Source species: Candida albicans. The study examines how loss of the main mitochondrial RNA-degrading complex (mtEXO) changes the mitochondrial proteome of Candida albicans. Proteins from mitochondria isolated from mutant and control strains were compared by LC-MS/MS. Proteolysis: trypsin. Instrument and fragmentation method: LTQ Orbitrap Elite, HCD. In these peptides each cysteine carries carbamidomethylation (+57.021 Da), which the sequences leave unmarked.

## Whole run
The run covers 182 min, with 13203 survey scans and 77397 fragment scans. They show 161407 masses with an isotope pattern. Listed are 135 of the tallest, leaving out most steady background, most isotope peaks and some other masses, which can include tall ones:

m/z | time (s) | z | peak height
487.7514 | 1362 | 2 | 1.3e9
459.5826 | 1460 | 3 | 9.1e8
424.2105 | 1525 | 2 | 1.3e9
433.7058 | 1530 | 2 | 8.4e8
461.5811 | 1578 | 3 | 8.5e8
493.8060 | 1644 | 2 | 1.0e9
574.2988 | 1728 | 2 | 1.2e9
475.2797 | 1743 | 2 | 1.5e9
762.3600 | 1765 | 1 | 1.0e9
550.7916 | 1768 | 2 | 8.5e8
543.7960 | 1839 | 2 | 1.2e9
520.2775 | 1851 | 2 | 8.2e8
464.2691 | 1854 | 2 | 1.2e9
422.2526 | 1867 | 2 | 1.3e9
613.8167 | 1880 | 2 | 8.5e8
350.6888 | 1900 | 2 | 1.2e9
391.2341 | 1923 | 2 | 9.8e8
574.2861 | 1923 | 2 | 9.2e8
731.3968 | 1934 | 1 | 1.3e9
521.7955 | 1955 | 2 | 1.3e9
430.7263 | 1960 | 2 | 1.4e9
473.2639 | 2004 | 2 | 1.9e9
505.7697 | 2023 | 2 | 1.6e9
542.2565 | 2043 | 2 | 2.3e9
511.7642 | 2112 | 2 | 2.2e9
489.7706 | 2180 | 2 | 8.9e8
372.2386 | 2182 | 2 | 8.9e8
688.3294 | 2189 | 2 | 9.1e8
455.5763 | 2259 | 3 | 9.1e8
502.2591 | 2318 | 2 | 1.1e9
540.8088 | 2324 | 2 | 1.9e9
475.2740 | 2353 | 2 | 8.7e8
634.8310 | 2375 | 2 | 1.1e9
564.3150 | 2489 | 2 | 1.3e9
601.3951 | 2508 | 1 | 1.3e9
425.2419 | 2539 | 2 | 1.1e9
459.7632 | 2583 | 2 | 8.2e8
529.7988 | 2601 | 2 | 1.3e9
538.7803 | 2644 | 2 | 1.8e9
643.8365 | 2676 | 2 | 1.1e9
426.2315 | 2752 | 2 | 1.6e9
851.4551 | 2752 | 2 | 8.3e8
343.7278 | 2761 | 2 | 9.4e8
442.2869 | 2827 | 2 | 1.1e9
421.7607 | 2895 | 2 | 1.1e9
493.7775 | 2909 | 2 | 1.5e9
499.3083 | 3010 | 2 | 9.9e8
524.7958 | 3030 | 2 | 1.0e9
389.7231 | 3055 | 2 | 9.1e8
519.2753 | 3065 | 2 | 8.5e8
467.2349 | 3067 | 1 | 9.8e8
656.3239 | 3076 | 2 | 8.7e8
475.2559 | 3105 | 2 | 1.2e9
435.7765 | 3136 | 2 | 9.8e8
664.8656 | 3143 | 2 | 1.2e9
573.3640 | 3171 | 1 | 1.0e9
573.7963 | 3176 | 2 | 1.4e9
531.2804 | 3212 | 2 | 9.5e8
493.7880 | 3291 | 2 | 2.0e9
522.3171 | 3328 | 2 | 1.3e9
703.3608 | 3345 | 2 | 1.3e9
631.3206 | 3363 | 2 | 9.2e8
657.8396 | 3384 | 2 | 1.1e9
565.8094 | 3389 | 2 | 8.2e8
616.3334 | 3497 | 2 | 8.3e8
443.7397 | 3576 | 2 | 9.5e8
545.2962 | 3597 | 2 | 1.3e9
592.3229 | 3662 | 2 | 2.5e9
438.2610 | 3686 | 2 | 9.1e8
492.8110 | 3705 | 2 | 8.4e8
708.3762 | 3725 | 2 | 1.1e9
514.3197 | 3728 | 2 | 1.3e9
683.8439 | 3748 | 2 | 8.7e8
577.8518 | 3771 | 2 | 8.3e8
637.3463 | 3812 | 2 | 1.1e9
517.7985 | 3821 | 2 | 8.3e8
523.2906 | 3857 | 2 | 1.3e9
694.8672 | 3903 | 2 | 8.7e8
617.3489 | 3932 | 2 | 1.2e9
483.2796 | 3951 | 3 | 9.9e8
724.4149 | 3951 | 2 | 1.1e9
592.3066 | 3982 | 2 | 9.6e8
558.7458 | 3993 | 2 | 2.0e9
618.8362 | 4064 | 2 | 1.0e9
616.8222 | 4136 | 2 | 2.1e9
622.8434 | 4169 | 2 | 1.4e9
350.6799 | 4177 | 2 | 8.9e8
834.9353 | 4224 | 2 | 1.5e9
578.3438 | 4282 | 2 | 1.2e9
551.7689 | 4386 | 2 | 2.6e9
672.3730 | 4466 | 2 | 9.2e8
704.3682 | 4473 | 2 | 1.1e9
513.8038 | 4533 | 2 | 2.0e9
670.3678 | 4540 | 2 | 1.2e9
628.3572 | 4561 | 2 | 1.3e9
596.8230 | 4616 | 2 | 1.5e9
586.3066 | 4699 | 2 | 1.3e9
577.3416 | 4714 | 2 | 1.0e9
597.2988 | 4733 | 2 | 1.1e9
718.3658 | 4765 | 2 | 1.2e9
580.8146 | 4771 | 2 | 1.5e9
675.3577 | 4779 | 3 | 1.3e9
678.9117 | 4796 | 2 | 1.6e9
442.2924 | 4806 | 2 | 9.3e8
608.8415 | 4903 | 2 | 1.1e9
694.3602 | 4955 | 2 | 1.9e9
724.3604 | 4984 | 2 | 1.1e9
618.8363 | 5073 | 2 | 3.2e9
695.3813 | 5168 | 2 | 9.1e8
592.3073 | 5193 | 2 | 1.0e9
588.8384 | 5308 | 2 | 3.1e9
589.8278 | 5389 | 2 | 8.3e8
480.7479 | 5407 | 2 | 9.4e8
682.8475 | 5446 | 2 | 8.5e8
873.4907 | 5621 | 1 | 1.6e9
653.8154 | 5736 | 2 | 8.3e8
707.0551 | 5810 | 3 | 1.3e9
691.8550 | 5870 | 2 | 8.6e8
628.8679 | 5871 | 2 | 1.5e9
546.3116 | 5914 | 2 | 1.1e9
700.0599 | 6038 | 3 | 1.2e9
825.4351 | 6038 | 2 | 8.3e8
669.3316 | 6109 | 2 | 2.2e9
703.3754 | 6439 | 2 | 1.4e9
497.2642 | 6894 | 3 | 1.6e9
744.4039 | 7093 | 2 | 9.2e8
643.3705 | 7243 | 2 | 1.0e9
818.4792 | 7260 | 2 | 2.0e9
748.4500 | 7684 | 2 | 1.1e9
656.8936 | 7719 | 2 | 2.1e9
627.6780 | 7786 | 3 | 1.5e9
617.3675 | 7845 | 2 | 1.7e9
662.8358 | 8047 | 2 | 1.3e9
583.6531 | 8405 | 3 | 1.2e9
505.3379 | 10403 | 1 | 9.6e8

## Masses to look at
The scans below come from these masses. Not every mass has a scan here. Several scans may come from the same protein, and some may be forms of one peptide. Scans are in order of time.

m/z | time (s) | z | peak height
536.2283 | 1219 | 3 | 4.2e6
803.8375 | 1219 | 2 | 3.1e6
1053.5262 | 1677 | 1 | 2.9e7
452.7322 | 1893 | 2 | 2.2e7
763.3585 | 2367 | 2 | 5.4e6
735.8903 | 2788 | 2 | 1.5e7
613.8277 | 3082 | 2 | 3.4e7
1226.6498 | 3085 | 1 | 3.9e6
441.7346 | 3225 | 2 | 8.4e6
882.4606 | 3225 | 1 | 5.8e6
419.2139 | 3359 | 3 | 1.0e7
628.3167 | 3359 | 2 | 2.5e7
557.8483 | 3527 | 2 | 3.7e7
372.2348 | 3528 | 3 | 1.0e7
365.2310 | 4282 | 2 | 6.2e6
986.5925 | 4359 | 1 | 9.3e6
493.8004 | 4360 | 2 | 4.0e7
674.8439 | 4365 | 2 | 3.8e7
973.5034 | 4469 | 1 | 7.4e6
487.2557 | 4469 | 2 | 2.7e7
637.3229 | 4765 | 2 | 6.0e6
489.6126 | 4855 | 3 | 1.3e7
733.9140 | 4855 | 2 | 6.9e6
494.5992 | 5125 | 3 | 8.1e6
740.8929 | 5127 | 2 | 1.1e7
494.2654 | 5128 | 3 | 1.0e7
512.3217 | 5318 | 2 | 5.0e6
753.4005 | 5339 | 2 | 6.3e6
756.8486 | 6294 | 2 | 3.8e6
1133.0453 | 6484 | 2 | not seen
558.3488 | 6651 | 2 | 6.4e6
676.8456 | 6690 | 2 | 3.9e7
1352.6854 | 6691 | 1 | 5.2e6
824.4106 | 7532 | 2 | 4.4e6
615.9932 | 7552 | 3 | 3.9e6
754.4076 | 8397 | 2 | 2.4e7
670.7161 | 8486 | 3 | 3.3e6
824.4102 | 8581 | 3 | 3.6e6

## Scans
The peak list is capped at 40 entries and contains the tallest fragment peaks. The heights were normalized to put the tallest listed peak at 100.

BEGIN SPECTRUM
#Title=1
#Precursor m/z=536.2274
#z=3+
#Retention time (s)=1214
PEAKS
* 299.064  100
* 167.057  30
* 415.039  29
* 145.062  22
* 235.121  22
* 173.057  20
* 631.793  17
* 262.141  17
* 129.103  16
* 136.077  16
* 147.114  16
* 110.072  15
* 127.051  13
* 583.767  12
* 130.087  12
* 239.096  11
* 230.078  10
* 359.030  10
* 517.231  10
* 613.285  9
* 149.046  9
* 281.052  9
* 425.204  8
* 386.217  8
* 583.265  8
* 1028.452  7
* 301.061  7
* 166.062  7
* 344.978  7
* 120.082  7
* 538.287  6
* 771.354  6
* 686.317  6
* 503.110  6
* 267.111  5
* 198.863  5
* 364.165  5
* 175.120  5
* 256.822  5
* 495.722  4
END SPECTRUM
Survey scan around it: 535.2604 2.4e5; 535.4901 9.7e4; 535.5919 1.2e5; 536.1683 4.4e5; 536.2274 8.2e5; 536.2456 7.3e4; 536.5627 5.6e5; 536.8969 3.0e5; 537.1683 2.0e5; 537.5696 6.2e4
Identified fragments: y1 +K (147.11), y2 +D (262.14), y3 +Y (425.20), y5 +ST (613.29), y7 +GT (771.35), y9 +EQ (1028.45), y10++ +H (583.27), y11++ +P (631.79), b2 +DG (173.06), b3 +G (230.08), y1-H2O (129.10), y1-NH3 (130.09), a2 (145.06), int. PHE (364.17), imm. H (110.07), imm. Y (136.08)
Sequence: DGGDPHEQGTSTYDK
ID confidence: near certain, 99%
Source protein: Uncharacterized protein (CAALFM_C110250CA, Q5AP68)

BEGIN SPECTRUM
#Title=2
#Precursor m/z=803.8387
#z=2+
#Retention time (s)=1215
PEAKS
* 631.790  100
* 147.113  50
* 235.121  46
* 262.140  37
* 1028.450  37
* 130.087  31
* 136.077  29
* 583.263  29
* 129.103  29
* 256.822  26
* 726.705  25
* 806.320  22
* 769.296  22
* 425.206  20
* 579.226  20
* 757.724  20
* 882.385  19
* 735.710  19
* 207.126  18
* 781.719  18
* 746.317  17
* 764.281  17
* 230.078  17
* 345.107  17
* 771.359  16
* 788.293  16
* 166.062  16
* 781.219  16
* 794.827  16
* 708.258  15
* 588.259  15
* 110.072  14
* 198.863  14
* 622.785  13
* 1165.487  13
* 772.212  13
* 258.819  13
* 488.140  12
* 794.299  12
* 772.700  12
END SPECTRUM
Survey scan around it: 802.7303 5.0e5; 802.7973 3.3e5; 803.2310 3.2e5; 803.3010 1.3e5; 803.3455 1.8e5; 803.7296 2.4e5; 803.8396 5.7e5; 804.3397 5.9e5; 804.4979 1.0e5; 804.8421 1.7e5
The same neutral mass as scan 1, in a different charge state and at about the same time. Recurring here: that scan's b3, y1, y2, y3, y7, y9, y10++ and y11++.
Identified fragments: y1 +K (147.11), y2 +D (262.14), y3 +Y (425.21), y7 (771.36), y9 +EQ (1028.45), y10++ +H (583.26), y11++ +P (631.79), y14++ +GGD (746.32), b3 +DGG (230.08), b4 +D (345.11), b6 +PH (579.23), b7 +E (708.26), y1-H2O (129.10), y1-NH3 (130.09), y8-NH3 (882.39), y11-H2O++ (622.79), parent-H2O++ (794.83), int. PH-CO (207.13), int. PH (235.12), imm. H (110.07), imm. Y (136.08)
Sequence: DGGDPHEQGTSTYDK
ID confidence: near certain, 99%
Source protein: Uncharacterized protein (CAALFM_C110250CA, Q5AP68)

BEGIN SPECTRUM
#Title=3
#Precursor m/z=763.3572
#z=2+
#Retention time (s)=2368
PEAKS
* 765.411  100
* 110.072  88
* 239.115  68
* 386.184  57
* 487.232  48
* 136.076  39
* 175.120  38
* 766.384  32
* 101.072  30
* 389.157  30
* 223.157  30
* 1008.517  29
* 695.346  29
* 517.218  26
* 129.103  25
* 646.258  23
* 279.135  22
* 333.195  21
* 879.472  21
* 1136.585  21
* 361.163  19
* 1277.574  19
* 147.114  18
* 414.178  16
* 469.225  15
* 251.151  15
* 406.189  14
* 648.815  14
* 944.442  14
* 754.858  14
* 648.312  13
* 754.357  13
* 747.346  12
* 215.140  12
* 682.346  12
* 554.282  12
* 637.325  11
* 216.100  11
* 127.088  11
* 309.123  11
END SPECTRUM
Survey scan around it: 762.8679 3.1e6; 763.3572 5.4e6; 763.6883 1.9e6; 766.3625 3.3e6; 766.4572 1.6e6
Identified fragments: y1 +K (147.11), y5 (682.35), y10++ (648.31), y1-H2O (129.10), y10-H2O (1277.57), parent-H2O++ (754.36), imm. H (110.07), imm. Y (136.08), y10++ isotope (648.82), parent-H2O++ isotope (754.86)
Sequence: TEPFTMHYDKEK
ID confidence: toss-up, 45%
Other contenders: something unlisted (toss-up, 55%)
Source protein: Cys-Gly metallodipeptidase DUG1 (DUG1, Q5AKA5), if the peptide is right

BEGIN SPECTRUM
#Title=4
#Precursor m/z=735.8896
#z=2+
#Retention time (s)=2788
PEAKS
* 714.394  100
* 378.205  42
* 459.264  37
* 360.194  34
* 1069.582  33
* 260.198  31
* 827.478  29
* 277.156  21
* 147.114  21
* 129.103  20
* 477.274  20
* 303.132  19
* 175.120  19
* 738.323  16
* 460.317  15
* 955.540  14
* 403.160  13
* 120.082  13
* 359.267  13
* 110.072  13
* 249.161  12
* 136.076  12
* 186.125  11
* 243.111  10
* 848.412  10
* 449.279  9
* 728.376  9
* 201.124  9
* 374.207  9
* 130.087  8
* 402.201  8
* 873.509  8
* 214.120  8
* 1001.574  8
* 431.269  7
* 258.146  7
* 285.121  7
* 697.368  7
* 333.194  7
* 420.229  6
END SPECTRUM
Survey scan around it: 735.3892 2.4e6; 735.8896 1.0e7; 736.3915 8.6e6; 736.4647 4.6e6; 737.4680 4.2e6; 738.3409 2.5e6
Identified fragments: y1 +R (175.12), y6 (714.39), y7 +L (827.48), y8 +Q (955.54), y9 +N (1069.58), b3 +TSN (303.13), b4 +V (402.20), y6-NH3 (697.37), b3-H2O (285.12), a4 (374.21)
Sequence: TSNVNQLPSQNLR
ID confidence: near certain, 99%
Source protein: Uncharacterized protein (CAALFM_C110250CA, Q5AP68)

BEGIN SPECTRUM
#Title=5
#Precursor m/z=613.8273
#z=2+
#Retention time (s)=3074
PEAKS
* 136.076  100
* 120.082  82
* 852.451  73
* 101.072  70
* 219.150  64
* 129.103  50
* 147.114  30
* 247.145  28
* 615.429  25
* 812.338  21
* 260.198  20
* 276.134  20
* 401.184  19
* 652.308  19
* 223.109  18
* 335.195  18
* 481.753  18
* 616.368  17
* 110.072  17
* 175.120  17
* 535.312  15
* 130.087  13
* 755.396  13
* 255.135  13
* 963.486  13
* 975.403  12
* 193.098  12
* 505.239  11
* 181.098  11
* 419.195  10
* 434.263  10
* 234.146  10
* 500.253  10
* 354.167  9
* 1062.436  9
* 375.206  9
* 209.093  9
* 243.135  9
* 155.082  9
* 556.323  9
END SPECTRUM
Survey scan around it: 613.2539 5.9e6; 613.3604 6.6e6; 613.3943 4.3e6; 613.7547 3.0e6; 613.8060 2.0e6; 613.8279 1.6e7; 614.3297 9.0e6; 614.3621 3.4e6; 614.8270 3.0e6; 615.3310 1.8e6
Identified fragments: y1 +K (147.11), y2 +S (234.15), y3 +T (335.20), y4 +V (434.26), y5 +T (535.31), y7 +GY (755.40), y8 +P (852.45), b2 +VF (247.15), b3 +Q (375.21), y1-H2O (129.10), y1-NH3 (130.09), y9-NH3 (963.49), y9-H2O++ (481.75), a2 (219.15), int. PG (155.08), int. FQ (276.13), int. PGYT (419.20), imm. Q (101.07), imm. F (120.08), imm. Y (136.08)
Sequence: VFQPGYTVTSK
ID confidence: near certain, 99%
Source protein: 1-acyl-sn-glycerol-3-phosphate acyltransferase (SLC1, Q5AEL8)
Another precursor seems to contribute: YSYCFSNER, charge 2, m/z 613.25; its peaks: y1 (175.12), y4 (505.24), y5 (652.31), y6 (812.34), y7 (975.40), y8 (1062.44)

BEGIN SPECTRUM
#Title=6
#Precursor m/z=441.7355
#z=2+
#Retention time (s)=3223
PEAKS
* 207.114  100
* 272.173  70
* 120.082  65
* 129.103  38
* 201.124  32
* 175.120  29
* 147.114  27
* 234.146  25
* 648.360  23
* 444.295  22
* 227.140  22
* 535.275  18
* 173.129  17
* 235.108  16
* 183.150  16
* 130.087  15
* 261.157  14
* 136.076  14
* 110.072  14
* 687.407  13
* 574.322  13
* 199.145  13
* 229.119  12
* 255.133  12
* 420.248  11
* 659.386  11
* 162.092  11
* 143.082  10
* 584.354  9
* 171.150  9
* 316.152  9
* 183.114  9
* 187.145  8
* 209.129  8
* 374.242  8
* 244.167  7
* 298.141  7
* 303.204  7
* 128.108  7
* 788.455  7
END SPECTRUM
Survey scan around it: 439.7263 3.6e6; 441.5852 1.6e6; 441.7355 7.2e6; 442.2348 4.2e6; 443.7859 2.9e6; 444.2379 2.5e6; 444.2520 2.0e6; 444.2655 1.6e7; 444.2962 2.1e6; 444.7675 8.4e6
Identified fragments: y1 +K (147.11), y2 +S (234.15), y4 +SV (420.25), y5 +D (535.28), y6 +I (648.36), b2 +SF (235.11), y1-H2O (129.10), y1-NH3 (130.09), a2 (207.11), int. IDS-H2O (298.14), int. IDS (316.15), imm. F (120.08)
Sequence: SFIDSVSK
ID confidence: near certain, 99%
Source protein: Uncharacterized protein (CAALFM_C110250CA, Q5AP68)

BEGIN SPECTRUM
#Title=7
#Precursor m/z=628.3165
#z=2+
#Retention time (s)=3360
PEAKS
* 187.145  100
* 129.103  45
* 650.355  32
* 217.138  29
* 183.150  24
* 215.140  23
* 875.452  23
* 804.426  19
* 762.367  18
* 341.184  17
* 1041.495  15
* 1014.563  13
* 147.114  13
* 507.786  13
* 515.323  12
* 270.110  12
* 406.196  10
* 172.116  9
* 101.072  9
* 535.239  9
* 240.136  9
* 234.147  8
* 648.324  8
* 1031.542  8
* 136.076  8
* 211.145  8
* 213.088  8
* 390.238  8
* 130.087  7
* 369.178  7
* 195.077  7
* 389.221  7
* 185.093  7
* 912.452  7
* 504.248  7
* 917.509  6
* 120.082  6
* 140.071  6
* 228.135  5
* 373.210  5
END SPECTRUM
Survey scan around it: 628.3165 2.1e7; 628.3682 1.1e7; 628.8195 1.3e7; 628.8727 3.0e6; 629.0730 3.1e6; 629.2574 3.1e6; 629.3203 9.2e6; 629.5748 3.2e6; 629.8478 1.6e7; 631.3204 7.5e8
Identified fragments: y1 +K (147.11), y3 +KD (390.24), y5 +PY (650.36), y7 +FD (912.45), y8 +E (1041.50), b2 +TI (215.14), y1-H2O (129.10), y1-NH3 (130.09), y3-NH3 (373.21), a2 (187.15), int. PYK (389.22), int. DPYK (504.25), imm. F (120.08), imm. Y (136.08)
Sequence: TIEFDPYKDK
ID confidence: near certain, 99%
Source protein: Uncharacterized protein (CAALFM_C110250CA, Q5AP68)

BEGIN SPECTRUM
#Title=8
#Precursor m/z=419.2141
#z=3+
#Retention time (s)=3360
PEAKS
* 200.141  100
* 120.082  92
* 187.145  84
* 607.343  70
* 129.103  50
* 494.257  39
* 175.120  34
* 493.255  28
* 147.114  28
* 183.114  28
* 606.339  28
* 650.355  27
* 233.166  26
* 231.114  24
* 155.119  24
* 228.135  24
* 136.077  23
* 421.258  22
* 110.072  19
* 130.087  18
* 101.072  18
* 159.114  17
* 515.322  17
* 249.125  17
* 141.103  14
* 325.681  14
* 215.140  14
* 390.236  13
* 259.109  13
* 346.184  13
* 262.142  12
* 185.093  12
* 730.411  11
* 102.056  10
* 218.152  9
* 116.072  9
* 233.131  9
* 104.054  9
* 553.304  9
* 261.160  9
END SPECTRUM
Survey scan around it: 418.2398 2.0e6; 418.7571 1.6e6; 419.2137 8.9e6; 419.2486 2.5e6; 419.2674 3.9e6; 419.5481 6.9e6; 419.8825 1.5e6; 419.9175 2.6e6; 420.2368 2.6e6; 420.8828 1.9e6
The same neutral mass as scan 7, in a different charge state and at about the same time. Recurring here: scan 7's b2, y1, y3 and y5.
Identified fragments: y1 +K (147.11), y2 +D (262.14), y3 +K (390.24), y4 +Y (553.30), y5 +P (650.36), y5++ (325.68), b2 +TI (215.14), y1-H2O (129.10), y1-NH3 (130.09), a2 (187.15), imm. E (102.06), imm. F (120.08), imm. Y (136.08)
Sequence: TIEFDPYKDK
ID confidence: near certain, 99%
Source protein: Uncharacterized protein (CAALFM_C110250CA, Q5AP68)

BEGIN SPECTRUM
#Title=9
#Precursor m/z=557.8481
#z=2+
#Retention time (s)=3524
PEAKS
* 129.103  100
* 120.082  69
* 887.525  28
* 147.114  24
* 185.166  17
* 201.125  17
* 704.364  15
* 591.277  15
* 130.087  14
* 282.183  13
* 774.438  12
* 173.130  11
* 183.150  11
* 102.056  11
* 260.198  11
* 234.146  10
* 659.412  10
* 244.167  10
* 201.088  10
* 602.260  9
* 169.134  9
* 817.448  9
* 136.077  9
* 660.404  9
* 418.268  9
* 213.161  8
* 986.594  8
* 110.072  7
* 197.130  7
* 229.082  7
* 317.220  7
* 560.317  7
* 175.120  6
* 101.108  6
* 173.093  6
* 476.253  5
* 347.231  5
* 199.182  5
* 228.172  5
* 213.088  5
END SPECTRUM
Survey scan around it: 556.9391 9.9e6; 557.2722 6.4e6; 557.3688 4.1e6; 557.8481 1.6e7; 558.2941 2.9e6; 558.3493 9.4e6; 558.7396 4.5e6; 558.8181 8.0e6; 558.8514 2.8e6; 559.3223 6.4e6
Identified fragments: y1 +K (147.11), y2 +L (260.20), y3 +G (317.22), y4 +T (418.27), y7 +GAL (659.41), y8 +D (774.44), y9 +L (887.53), y10 +V (986.59), b2 +KV (228.17), y1-H2O (129.10), y1-NH3 (130.09), a1 (101.11)
Sequence: KVLDGALTGLK
ID confidence: near certain, 99%
Source protein: 1-acyl-sn-glycerol-3-phosphate acyltransferase (SLC1, Q5AEL8)

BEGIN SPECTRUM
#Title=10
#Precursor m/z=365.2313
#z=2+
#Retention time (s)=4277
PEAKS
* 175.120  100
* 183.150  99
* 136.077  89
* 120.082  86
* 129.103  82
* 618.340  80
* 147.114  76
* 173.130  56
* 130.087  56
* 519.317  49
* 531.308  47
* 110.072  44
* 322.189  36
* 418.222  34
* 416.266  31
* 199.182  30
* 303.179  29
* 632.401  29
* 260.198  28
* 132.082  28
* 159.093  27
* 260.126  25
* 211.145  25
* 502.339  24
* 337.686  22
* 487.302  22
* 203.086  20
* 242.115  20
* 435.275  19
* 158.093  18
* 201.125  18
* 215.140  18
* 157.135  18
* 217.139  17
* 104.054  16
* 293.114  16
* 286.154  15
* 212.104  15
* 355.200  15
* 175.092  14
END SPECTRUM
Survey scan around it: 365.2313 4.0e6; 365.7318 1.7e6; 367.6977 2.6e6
Identified fragments: y1 +K (147.11), y2 +I (260.20), b2 +TI (215.14), y1-H2O (129.10), y1-NH3 (130.09), b4-H2O (355.20)
Sequence: TIASPIK
ID confidence: long shot, 30%
Other contenders: something unlisted (likely, 70%)
Source protein: Predicted GPI-anchored protein 11 (PGA11, Q5ACN3), if the peptide is right

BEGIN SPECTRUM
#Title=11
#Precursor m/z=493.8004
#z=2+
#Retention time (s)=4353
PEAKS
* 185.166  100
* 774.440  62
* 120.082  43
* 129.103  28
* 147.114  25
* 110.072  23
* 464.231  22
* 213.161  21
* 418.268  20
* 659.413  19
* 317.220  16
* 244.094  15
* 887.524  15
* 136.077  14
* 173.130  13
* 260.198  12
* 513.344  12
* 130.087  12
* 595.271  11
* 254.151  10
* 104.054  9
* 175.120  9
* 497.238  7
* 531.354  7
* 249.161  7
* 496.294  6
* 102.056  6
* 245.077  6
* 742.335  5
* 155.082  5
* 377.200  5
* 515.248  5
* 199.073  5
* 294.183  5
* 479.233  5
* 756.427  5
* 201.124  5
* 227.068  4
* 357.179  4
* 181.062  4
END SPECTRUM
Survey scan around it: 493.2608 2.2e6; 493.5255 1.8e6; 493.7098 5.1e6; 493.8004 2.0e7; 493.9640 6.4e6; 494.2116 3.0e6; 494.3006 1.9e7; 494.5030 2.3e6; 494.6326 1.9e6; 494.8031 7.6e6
Against scan 9, this peptide measures about 128.10 Da lighter. The peaks in common include that scan's y1, y2, y3, y4, y7, y8 and y9.
Identified fragments: y1 +K (147.11), y2 +L (260.20), y3 +G (317.22), y4 +T (418.27), y5 +L (531.35), y7 +GA (659.41), y8 +D (774.44), y9 +L (887.52), b2 +VL (213.16), y1-H2O (129.10), y1-NH3 (130.09), y5-H2O (513.34), y8-H2O (756.43), a2 (185.17), int. DGA (244.09), int. LDGA (357.18)
Sequence: VLDGALTGLK
ID confidence: near certain, 99%
Source protein: 1-acyl-sn-glycerol-3-phosphate acyltransferase (SLC1, Q5AEL8)

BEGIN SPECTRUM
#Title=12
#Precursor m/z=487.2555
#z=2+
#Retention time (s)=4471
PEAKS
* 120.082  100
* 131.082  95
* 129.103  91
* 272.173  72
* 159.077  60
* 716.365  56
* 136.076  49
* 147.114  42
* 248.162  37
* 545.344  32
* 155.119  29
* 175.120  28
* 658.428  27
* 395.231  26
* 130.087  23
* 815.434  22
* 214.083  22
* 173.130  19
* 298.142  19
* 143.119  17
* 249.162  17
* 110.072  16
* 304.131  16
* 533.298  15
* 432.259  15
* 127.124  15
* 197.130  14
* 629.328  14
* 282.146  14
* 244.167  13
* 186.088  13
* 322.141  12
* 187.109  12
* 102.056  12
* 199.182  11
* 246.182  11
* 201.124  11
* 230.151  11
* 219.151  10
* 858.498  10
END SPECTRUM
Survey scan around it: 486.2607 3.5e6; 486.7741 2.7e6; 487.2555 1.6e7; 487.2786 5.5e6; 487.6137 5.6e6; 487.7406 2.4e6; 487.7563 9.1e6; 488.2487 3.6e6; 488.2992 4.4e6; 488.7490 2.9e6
Identified fragments: y1 +K (147.11), y2 +T (248.16), y3 +F (395.23), y5 +SF (629.33), y6 +S (716.37), y7 +V (815.43), b2 +SA (159.08), y1-H2O (129.10), y1-NH3 (130.09), a2 (131.08), a3 (230.15), int. VS (187.11), int. SSF-H2O (304.13), int. SSF (322.14), imm. F (120.08)
Sequence: SAVSSFFTK
ID confidence: near certain, 99%
Source protein: 1-acyl-sn-glycerol-3-phosphate acyltransferase (SLC1, Q5AEL8)

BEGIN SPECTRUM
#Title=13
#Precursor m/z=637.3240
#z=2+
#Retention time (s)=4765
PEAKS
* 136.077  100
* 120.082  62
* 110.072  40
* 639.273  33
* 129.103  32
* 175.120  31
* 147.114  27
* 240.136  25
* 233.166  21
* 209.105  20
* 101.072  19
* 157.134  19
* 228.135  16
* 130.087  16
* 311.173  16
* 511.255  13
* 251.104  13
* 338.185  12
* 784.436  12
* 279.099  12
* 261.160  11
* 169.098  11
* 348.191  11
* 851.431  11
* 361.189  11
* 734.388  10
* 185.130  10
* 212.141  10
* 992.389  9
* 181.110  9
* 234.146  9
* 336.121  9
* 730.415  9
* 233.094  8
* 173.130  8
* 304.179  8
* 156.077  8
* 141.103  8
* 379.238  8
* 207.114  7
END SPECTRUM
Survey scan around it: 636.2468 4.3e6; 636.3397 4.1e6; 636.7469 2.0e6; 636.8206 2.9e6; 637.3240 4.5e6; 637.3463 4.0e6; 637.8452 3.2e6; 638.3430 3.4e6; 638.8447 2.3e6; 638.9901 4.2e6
Identified fragments: y1 +K (147.11), y3 +SN (348.19), y4 +Y (511.26), b2 +LF (261.16), y1-H2O (129.10), y1-NH3 (130.09), a2 (233.17), imm. Q (101.07), imm. F (120.08), imm. Y (136.08)
Sequence: LFQEMIYSNK isolated at M+1
ID confidence: toss-up, 55%
Other contenders: something unlisted (toss-up, 45%)
Source protein: Ubiquitin carboxyl-terminal hydrolase 2 (CAALFM_CR05980WA, A0A1D8PT66), if the peptide is right

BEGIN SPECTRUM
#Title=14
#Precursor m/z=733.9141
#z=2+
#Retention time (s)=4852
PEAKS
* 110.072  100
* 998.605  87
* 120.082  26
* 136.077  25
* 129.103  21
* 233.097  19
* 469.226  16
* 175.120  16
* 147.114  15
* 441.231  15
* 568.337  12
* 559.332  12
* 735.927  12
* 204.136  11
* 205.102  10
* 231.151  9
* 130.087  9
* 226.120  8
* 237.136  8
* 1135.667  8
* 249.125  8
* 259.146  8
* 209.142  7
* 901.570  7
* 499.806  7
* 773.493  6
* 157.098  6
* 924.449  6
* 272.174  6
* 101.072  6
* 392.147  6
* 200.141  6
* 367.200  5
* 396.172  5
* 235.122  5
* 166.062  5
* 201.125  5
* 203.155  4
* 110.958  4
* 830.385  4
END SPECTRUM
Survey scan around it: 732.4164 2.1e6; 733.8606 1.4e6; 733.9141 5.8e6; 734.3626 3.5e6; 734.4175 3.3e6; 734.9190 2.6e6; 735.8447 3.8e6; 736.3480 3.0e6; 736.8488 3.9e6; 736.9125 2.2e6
Identified fragments: y1 +R (175.12), y7 (773.49), y9 +PQ (998.61), y9++ (499.81), y10 +H (1135.67), y10++ (568.34), b2 +TM (233.10), b4 +VH (469.23), y10-H2O++ (559.33), a2 (205.10), a4 (441.23), int. LS (201.13), int. VH-CO (209.14), int. PQ (226.12), int. HP (235.12), int. VH (237.14), imm. Q (101.07), imm. H (110.07)
Sequence: TMVHPQTLSAILR
ID confidence: very likely, 90%
Source protein: Uncharacterized protein (CAALFM_C110250CA, Q5AP68)

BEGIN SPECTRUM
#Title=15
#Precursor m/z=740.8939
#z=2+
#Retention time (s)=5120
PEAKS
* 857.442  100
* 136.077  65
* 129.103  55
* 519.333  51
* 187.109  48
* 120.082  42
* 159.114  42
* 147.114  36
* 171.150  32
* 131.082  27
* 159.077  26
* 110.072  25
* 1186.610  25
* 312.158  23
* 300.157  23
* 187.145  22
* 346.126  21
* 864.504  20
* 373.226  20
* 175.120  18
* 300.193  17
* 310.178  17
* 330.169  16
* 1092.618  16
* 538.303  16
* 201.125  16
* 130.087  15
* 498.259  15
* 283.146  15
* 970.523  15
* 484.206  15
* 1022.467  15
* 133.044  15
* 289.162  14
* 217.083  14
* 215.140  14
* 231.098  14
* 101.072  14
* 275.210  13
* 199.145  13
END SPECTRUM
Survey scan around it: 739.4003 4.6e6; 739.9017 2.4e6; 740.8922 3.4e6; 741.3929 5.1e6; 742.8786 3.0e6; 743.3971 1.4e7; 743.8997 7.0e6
Identified fragments: y1 +K (147.11), y2 +K (275.21), y4 +PF (519.33), y7 +TML (864.50), y9 +DL (1092.62), b2 +SA (159.08), y1-H2O (129.10), y1-NH3 (130.09), y9-NH3++ (538.30), a2 (131.08), int. DLT-H2O (312.16), int. DLT (330.17), int. TED (346.13), int. PFK (373.23), imm. F (120.08)
Sequence: SATEDLTMLPFKK
ID confidence: near certain, 99%
Source protein: 1-acyl-sn-glycerol-3-phosphate acyltransferase (SLC1, Q5AEL8)

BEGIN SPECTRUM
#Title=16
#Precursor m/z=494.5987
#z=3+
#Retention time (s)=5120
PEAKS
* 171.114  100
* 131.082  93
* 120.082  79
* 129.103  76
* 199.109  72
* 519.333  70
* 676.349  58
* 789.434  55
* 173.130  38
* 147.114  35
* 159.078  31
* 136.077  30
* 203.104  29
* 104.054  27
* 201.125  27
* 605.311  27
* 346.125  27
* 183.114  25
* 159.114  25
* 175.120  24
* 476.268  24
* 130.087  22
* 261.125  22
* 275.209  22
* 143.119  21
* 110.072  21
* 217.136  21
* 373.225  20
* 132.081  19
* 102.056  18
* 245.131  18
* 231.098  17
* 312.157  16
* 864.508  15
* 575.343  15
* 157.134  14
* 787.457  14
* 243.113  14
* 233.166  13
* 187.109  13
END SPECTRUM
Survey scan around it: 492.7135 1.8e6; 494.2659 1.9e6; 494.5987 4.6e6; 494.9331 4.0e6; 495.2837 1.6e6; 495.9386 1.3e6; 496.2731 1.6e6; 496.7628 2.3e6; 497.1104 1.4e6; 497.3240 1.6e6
Identified fragments: y1 +K (147.11), y2 +K (275.21), y4 +PF (519.33), y7 +TML (864.51), b2 +SA (159.08), y1-H2O (129.10), y1-NH3 (130.09), a2 (131.08), int. TED (346.13), int. PFK (373.23), imm. E (102.06), imm. M (104.05), imm. F (120.08)
Sequence: SATEDLTMLPFKK isolated at M+1
ID confidence: very likely, 90%
Source protein: 1-acyl-sn-glycerol-3-phosphate acyltransferase (SLC1, Q5AEL8)

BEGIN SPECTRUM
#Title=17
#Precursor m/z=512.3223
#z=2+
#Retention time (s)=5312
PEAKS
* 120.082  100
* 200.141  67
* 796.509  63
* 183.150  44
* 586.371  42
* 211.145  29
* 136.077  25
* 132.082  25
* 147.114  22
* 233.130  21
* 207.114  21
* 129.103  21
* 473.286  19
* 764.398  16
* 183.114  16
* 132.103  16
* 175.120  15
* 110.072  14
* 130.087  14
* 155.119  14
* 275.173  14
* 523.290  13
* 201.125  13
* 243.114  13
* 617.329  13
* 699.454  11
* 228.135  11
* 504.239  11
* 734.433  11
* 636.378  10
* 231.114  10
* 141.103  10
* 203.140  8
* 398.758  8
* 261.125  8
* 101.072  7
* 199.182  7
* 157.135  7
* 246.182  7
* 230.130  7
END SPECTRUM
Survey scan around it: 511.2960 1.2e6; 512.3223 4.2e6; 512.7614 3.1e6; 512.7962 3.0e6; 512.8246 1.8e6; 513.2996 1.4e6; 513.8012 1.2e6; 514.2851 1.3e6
Identified fragments: y1 +R (175.12), y5 (473.29), y6 +I (586.37), y7 +I (699.45), y8 +P (796.51), y8++ (398.76), b2 +NI (228.14), a2 (200.14)
Sequence: NIPIIGIGAR
ID confidence: near certain, 99%
Source protein: Uncharacterized protein (CAALFM_C101620CA, A0A1D8PCJ0)

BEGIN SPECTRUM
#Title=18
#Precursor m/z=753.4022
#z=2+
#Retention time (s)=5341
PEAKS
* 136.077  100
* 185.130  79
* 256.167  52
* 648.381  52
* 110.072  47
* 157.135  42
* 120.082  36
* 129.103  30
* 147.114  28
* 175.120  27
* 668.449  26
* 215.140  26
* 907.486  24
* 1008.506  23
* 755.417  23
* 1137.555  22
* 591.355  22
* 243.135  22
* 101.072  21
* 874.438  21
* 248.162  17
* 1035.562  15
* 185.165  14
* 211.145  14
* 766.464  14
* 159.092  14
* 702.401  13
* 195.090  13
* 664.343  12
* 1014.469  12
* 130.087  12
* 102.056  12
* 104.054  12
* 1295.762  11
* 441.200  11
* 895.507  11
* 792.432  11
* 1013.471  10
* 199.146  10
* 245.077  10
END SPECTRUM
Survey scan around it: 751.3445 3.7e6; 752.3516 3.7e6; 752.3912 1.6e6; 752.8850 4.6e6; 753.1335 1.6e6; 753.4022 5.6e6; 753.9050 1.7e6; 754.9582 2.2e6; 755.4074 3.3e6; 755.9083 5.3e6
Identified fragments: y1 +K (147.11), y2 +T (248.16), y5 +PFV (591.36), y7 +SN (792.43), y9 +TD (1008.51), y10 +E (1137.56), b2 +LA (185.13), b3 +A (256.17), y1-H2O (129.10), y1-NH3 (130.09), a2 (157.14), imm. E (102.06), imm. F (120.08)
Sequence: LAALETDSNPFVTK
ID confidence: near certain, 99%
Source protein: Ubiquitin carboxyl-terminal hydrolase 2 (CAALFM_CR05980WA, A0A1D8PT66)

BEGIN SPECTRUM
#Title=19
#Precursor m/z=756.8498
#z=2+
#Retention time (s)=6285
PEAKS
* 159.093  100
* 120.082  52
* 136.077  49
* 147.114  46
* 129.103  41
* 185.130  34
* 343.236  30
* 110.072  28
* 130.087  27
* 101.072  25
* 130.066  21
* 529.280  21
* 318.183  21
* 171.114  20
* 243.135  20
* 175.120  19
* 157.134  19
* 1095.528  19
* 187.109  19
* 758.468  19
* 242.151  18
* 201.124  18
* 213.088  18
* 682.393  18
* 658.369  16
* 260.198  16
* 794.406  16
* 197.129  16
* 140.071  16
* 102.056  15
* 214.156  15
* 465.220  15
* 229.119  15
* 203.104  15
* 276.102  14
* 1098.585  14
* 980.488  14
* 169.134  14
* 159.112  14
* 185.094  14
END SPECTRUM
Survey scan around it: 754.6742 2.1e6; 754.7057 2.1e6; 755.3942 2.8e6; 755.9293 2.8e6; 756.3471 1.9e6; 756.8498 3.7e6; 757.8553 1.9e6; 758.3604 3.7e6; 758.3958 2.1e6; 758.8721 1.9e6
Identified fragments: y1 +K (147.11), y2 +L (260.20), y6 (794.41), y7 +W (980.49), y1-H2O (129.10), y1-NH3 (130.09), b2-H2O (213.09), a1 (102.06), a2 (203.10), imm. Q (101.07), imm. Y (136.08), imm. W (159.09)
Sequence: ETWDWNYEQLK isolated at M+1
ID confidence: near certain, 99%
Source protein: Uncharacterized protein (CAALFM_C101620CA, A0A1D8PCJ0)

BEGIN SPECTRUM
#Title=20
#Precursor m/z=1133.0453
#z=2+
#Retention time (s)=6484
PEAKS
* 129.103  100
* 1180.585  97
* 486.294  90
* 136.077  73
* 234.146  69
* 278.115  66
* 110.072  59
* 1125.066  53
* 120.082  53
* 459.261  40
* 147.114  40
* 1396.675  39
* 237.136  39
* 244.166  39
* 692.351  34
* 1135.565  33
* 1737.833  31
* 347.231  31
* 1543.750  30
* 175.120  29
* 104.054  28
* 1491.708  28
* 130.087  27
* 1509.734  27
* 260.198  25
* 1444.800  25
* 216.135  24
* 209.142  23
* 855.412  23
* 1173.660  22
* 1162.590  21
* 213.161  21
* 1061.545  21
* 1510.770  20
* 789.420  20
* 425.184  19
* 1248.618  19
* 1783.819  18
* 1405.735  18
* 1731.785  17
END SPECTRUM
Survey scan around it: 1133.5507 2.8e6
Identified fragments: y1 +K (147.11), y2 +S (234.15), y3 +L (347.23), y6 +SEE (692.35), y7 +Y (855.41), y10 +PID (1180.59), y13 +NSK (1509.73), b2 +YN (278.12), b3 +F (425.18), y1-H2O (129.10), y1-NH3 (130.09), y2-H2O (216.14), imm. M (104.05), imm. F (120.08), imm. Y (136.08)
Sequence: YNFSMLNSKPIDYSEELSK
ID confidence: near certain, 99%
Source protein: Ubiquitin carboxyl-terminal hydrolase 2 (CAALFM_CR05980WA, A0A1D8PT66)

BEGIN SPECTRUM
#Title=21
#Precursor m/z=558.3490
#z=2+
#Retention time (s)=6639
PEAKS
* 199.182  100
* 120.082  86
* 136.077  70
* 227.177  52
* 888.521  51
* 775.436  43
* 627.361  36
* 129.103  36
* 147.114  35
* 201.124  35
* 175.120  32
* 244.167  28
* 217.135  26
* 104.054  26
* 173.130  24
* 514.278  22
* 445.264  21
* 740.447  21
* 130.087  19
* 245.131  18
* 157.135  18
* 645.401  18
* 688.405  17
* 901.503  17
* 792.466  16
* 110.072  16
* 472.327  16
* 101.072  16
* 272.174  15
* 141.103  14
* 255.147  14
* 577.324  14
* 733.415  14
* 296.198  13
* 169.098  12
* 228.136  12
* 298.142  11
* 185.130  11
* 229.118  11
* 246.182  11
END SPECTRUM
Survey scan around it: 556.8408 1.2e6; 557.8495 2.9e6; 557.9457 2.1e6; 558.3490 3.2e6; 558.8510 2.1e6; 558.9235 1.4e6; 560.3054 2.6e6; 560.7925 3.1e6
Identified fragments: y1 +K (147.11), y2 +V (246.18), y6 (645.40), y7 +F (792.47), y8++ +P (445.26), b2 +LL (227.18), y1-H2O (129.10), y1-NH3 (130.09), y7-NH3 (775.44), a2 (199.18), imm. Q (101.07), imm. F (120.08)
Sequence: LLPFLQSAVK
ID confidence: very likely, 85%
Other contenders: something unlisted (long shot, 15%)
Source protein: Uncharacterized protein (CAALFM_C101620CA, A0A1D8PCJ0)

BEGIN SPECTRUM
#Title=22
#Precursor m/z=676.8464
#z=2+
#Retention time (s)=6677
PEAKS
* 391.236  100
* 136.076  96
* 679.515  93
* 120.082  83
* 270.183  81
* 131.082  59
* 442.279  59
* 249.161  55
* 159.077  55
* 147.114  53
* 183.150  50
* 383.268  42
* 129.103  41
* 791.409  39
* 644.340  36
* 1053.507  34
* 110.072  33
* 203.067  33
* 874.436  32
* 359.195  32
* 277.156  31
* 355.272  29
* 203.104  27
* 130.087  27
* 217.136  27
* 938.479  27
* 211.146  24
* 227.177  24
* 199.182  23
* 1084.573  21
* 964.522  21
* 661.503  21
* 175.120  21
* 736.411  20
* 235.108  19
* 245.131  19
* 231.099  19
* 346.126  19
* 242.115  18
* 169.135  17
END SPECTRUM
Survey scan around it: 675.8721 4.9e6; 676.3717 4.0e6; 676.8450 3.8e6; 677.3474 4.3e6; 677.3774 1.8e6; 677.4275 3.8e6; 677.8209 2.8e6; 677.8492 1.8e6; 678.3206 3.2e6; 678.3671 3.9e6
Relative to scan 15, this peptide measures about 128.10 Da lighter. Shared peaks include that scan's b2 and y1. Moved by the same mass: scan 15's y4 to 391.24 (y3 here), y7 to 736.41 (y6 here), y9 to 964.52 (y8 here).
Identified fragments: y1 +K (147.11), y3 +PF (391.24), y6 +TML (736.41), y8 +DL (964.52), b2 +SA (159.08), y1-H2O (129.10), y1-NH3 (130.09), y2-NH3 (277.16), b3-H2O (242.12), a2 (131.08), int. TED (346.13), imm. F (120.08)
Sequence: SATEDLTMLPFK
ID confidence: very likely, 90%
Source protein: 1-acyl-sn-glycerol-3-phosphate acyltransferase (SLC1, Q5AEL8)

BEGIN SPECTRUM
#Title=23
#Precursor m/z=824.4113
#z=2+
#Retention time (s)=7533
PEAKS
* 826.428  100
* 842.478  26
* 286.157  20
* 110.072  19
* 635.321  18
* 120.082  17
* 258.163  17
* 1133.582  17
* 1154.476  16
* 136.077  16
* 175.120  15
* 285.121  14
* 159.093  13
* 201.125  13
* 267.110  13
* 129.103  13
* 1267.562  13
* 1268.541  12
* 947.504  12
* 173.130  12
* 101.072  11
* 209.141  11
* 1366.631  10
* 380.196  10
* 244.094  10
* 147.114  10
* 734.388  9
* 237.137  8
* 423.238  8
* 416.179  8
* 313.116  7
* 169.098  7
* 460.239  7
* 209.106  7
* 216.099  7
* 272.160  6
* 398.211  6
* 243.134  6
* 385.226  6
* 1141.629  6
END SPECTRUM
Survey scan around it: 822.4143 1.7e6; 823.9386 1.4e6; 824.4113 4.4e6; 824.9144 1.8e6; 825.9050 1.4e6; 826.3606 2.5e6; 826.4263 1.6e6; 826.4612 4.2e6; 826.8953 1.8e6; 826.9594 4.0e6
Identified fragments: y1 +R (175.12), y3 +FT (423.24), y5 +PD (635.32), y6 +V (734.39), y8 +NV (947.50), y9 +W (1133.58), b4 (416.18), imm. Q (101.07), imm. F (120.08), imm. W (159.09)
Sequence: ATQDVWNVVPDFTR
ID confidence: near certain, 99%
Source protein: Cys-Gly metallodipeptidase DUG1 (DUG1, Q5AKA5)

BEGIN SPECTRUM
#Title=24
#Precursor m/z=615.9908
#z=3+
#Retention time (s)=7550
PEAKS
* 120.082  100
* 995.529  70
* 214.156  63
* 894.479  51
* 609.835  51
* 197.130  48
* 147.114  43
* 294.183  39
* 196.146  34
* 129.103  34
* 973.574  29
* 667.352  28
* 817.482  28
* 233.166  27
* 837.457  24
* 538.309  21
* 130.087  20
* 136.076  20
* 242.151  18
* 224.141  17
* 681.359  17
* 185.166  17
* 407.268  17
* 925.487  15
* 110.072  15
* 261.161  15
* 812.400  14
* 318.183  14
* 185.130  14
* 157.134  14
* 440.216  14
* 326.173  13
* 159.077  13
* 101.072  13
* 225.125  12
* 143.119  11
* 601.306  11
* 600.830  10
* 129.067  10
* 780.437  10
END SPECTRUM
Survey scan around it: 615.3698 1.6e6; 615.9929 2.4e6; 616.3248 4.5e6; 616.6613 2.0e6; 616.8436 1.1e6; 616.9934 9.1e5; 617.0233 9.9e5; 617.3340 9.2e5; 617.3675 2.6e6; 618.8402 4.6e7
Identified fragments: y1 +K (147.11), y13++ (601.31), y1-H2O (129.10), y1-NH3 (130.09), imm. H (110.07), imm. F (120.08)
Sequence: FPSLSLHGIEGAFSGAGAK
ID confidence: toss-up, 60%
Other contenders: something unlisted (toss-up, 40%)
Source protein: Cys-Gly metallodipeptidase DUG1 (DUG1, Q5AKA5), if the peptide is right

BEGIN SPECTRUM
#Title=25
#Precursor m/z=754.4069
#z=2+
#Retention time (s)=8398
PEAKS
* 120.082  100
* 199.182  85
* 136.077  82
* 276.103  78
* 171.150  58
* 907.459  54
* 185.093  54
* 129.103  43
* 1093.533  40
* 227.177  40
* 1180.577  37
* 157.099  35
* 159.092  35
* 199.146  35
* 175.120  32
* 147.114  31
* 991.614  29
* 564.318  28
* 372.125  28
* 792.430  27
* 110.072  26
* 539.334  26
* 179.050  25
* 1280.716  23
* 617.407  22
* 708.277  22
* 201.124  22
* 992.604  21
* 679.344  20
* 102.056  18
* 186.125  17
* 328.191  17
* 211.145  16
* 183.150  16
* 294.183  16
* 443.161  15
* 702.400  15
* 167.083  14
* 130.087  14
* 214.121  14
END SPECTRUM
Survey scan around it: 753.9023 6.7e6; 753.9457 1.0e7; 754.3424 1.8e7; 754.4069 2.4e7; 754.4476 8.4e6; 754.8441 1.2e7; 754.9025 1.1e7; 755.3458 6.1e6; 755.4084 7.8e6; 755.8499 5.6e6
Identified fragments: none made
Sequence: no peptide assigned

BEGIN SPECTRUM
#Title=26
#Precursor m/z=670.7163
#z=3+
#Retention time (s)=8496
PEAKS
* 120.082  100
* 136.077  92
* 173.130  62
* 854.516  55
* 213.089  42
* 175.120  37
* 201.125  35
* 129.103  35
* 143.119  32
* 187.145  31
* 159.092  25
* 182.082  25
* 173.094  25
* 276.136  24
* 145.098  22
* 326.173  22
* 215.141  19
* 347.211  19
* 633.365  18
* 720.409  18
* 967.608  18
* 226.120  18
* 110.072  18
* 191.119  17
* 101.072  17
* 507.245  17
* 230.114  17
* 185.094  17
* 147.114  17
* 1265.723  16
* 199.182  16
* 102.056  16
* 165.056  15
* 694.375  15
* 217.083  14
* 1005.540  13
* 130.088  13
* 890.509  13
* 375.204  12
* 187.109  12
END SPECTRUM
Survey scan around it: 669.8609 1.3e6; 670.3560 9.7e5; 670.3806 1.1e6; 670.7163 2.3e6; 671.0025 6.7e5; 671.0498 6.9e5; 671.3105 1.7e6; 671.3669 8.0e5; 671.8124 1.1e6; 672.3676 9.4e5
Identified fragments: none made
Sequence: no reliable match

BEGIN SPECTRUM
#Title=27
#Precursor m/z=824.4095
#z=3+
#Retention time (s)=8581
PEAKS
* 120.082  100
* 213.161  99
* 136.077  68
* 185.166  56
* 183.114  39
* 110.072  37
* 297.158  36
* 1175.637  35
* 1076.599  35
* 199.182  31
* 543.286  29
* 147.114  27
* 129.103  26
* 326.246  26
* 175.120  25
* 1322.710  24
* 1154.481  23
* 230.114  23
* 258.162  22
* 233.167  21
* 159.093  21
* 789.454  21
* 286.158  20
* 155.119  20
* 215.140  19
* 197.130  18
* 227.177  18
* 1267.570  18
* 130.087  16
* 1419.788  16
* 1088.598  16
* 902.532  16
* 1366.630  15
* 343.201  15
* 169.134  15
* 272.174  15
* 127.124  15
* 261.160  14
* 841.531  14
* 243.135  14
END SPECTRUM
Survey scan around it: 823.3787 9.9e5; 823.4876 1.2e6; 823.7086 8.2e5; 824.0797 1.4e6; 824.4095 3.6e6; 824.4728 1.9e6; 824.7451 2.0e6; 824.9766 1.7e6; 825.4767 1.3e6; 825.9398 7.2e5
Identified fragments: none made
Sequence: no peptide assigned

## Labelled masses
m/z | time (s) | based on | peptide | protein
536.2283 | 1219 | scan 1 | DGGDPHEQGTSTYDK | Uncharacterized protein (Q5AP68)
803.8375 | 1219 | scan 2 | DGGDPHEQGTSTYDK | Uncharacterized protein (Q5AP68)
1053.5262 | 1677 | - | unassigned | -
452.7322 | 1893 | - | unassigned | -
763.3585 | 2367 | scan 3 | TEPFTMHYDKEK (only a guess) | DUG1, if the peptide is right
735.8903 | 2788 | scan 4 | TSNVNQLPSQNLR | Uncharacterized protein (Q5AP68)
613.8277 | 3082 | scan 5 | VFQPGYTVTSK | SLC1
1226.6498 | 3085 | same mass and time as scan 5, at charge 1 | VFQPGYTVTSK | SLC1
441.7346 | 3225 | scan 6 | SFIDSVSK | Uncharacterized protein (Q5AP68)
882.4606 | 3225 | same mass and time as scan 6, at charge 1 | SFIDSVSK | Uncharacterized protein (Q5AP68)
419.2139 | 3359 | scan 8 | TIEFDPYKDK | Uncharacterized protein (Q5AP68)
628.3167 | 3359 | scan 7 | TIEFDPYKDK | Uncharacterized protein (Q5AP68)
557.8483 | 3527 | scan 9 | KVLDGALTGLK | SLC1
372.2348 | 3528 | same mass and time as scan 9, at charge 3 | KVLDGALTGLK | SLC1
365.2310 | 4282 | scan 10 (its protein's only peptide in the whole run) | TIASPIK (only a guess) | PGA11, if the peptide is right (rests on one peptide)
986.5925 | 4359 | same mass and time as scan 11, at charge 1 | VLDGALTGLK | SLC1
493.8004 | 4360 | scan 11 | VLDGALTGLK | SLC1
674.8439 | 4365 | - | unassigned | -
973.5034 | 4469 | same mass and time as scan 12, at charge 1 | SAVSSFFTK | SLC1
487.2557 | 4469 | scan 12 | SAVSSFFTK | SLC1
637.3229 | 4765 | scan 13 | LFQEMIYSNK isolated at M+1 (uncertain) | Ubiquitin carboxyl-terminal hydrolase 2 (A0A1D8PT66), if the peptide is right
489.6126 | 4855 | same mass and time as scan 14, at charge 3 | TMVHPQTLSAILR | Uncharacterized protein (Q5AP68)
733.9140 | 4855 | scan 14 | TMVHPQTLSAILR | Uncharacterized protein (Q5AP68)
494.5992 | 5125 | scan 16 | SATEDLTMLPFKK isolated at M+1 | SLC1
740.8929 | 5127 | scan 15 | SATEDLTMLPFKK | SLC1
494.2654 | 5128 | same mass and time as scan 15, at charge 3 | SATEDLTMLPFKK | SLC1
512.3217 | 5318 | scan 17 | NIPIIGIGAR | Uncharacterized protein (A0A1D8PCJ0)
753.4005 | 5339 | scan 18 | LAALETDSNPFVTK | Ubiquitin carboxyl-terminal hydrolase 2 (A0A1D8PT66)
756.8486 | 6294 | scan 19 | ETWDWNYEQLK isolated at M+1 | Uncharacterized protein (A0A1D8PCJ0)
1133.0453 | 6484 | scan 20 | YNFSMLNSKPIDYSEELSK | Ubiquitin carboxyl-terminal hydrolase 2 (A0A1D8PT66)
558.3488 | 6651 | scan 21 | LLPFLQSAVK | Uncharacterized protein (A0A1D8PCJ0)
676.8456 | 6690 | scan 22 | SATEDLTMLPFK | SLC1
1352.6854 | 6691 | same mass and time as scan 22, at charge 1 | SATEDLTMLPFK | SLC1
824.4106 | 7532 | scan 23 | ATQDVWNVVPDFTR | DUG1
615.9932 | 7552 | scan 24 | FPSLSLHGIEGAFSGAGAK (uncertain) | DUG1, if the peptide is right
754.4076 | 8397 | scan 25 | unassigned | -
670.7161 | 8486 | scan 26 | unassigned | -
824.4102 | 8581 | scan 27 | unassigned | -

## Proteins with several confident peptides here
- Scans 1, 2, 4, 6, 7, 8 and 14: 5 peptides of Uncharacterized protein (CAALFM_C110250CA, Q5AP68). These scans cover residues 28-40, 98-120, 127-136 and 174-186 of its 273 residues.
- Scans 5, 9, 11, 12, 15, 16 and 22: 6 peptides of 1-acyl-sn-glycerol-3-phosphate acyltransferase (SLC1, Q5AEL8). These scans cover residues 2-10, 98-108, 139-149 and 164-176 of its 293 residues.
- Scans 17, 19 and 21: 3 peptides of Uncharacterized protein (CAALFM_C101620CA, A0A1D8PCJ0). These scans cover residues 154-163, 247-256 and 316-326 of its 332 residues.
- Scans 18 and 20: 2 peptides of Ubiquitin carboxyl-terminal hydrolase 2 (CAALFM_CR05980WA, A0A1D8PT66). These scans cover residues 108-126 and 181-194 of its 1304 residues. Scan 13 may belong here too.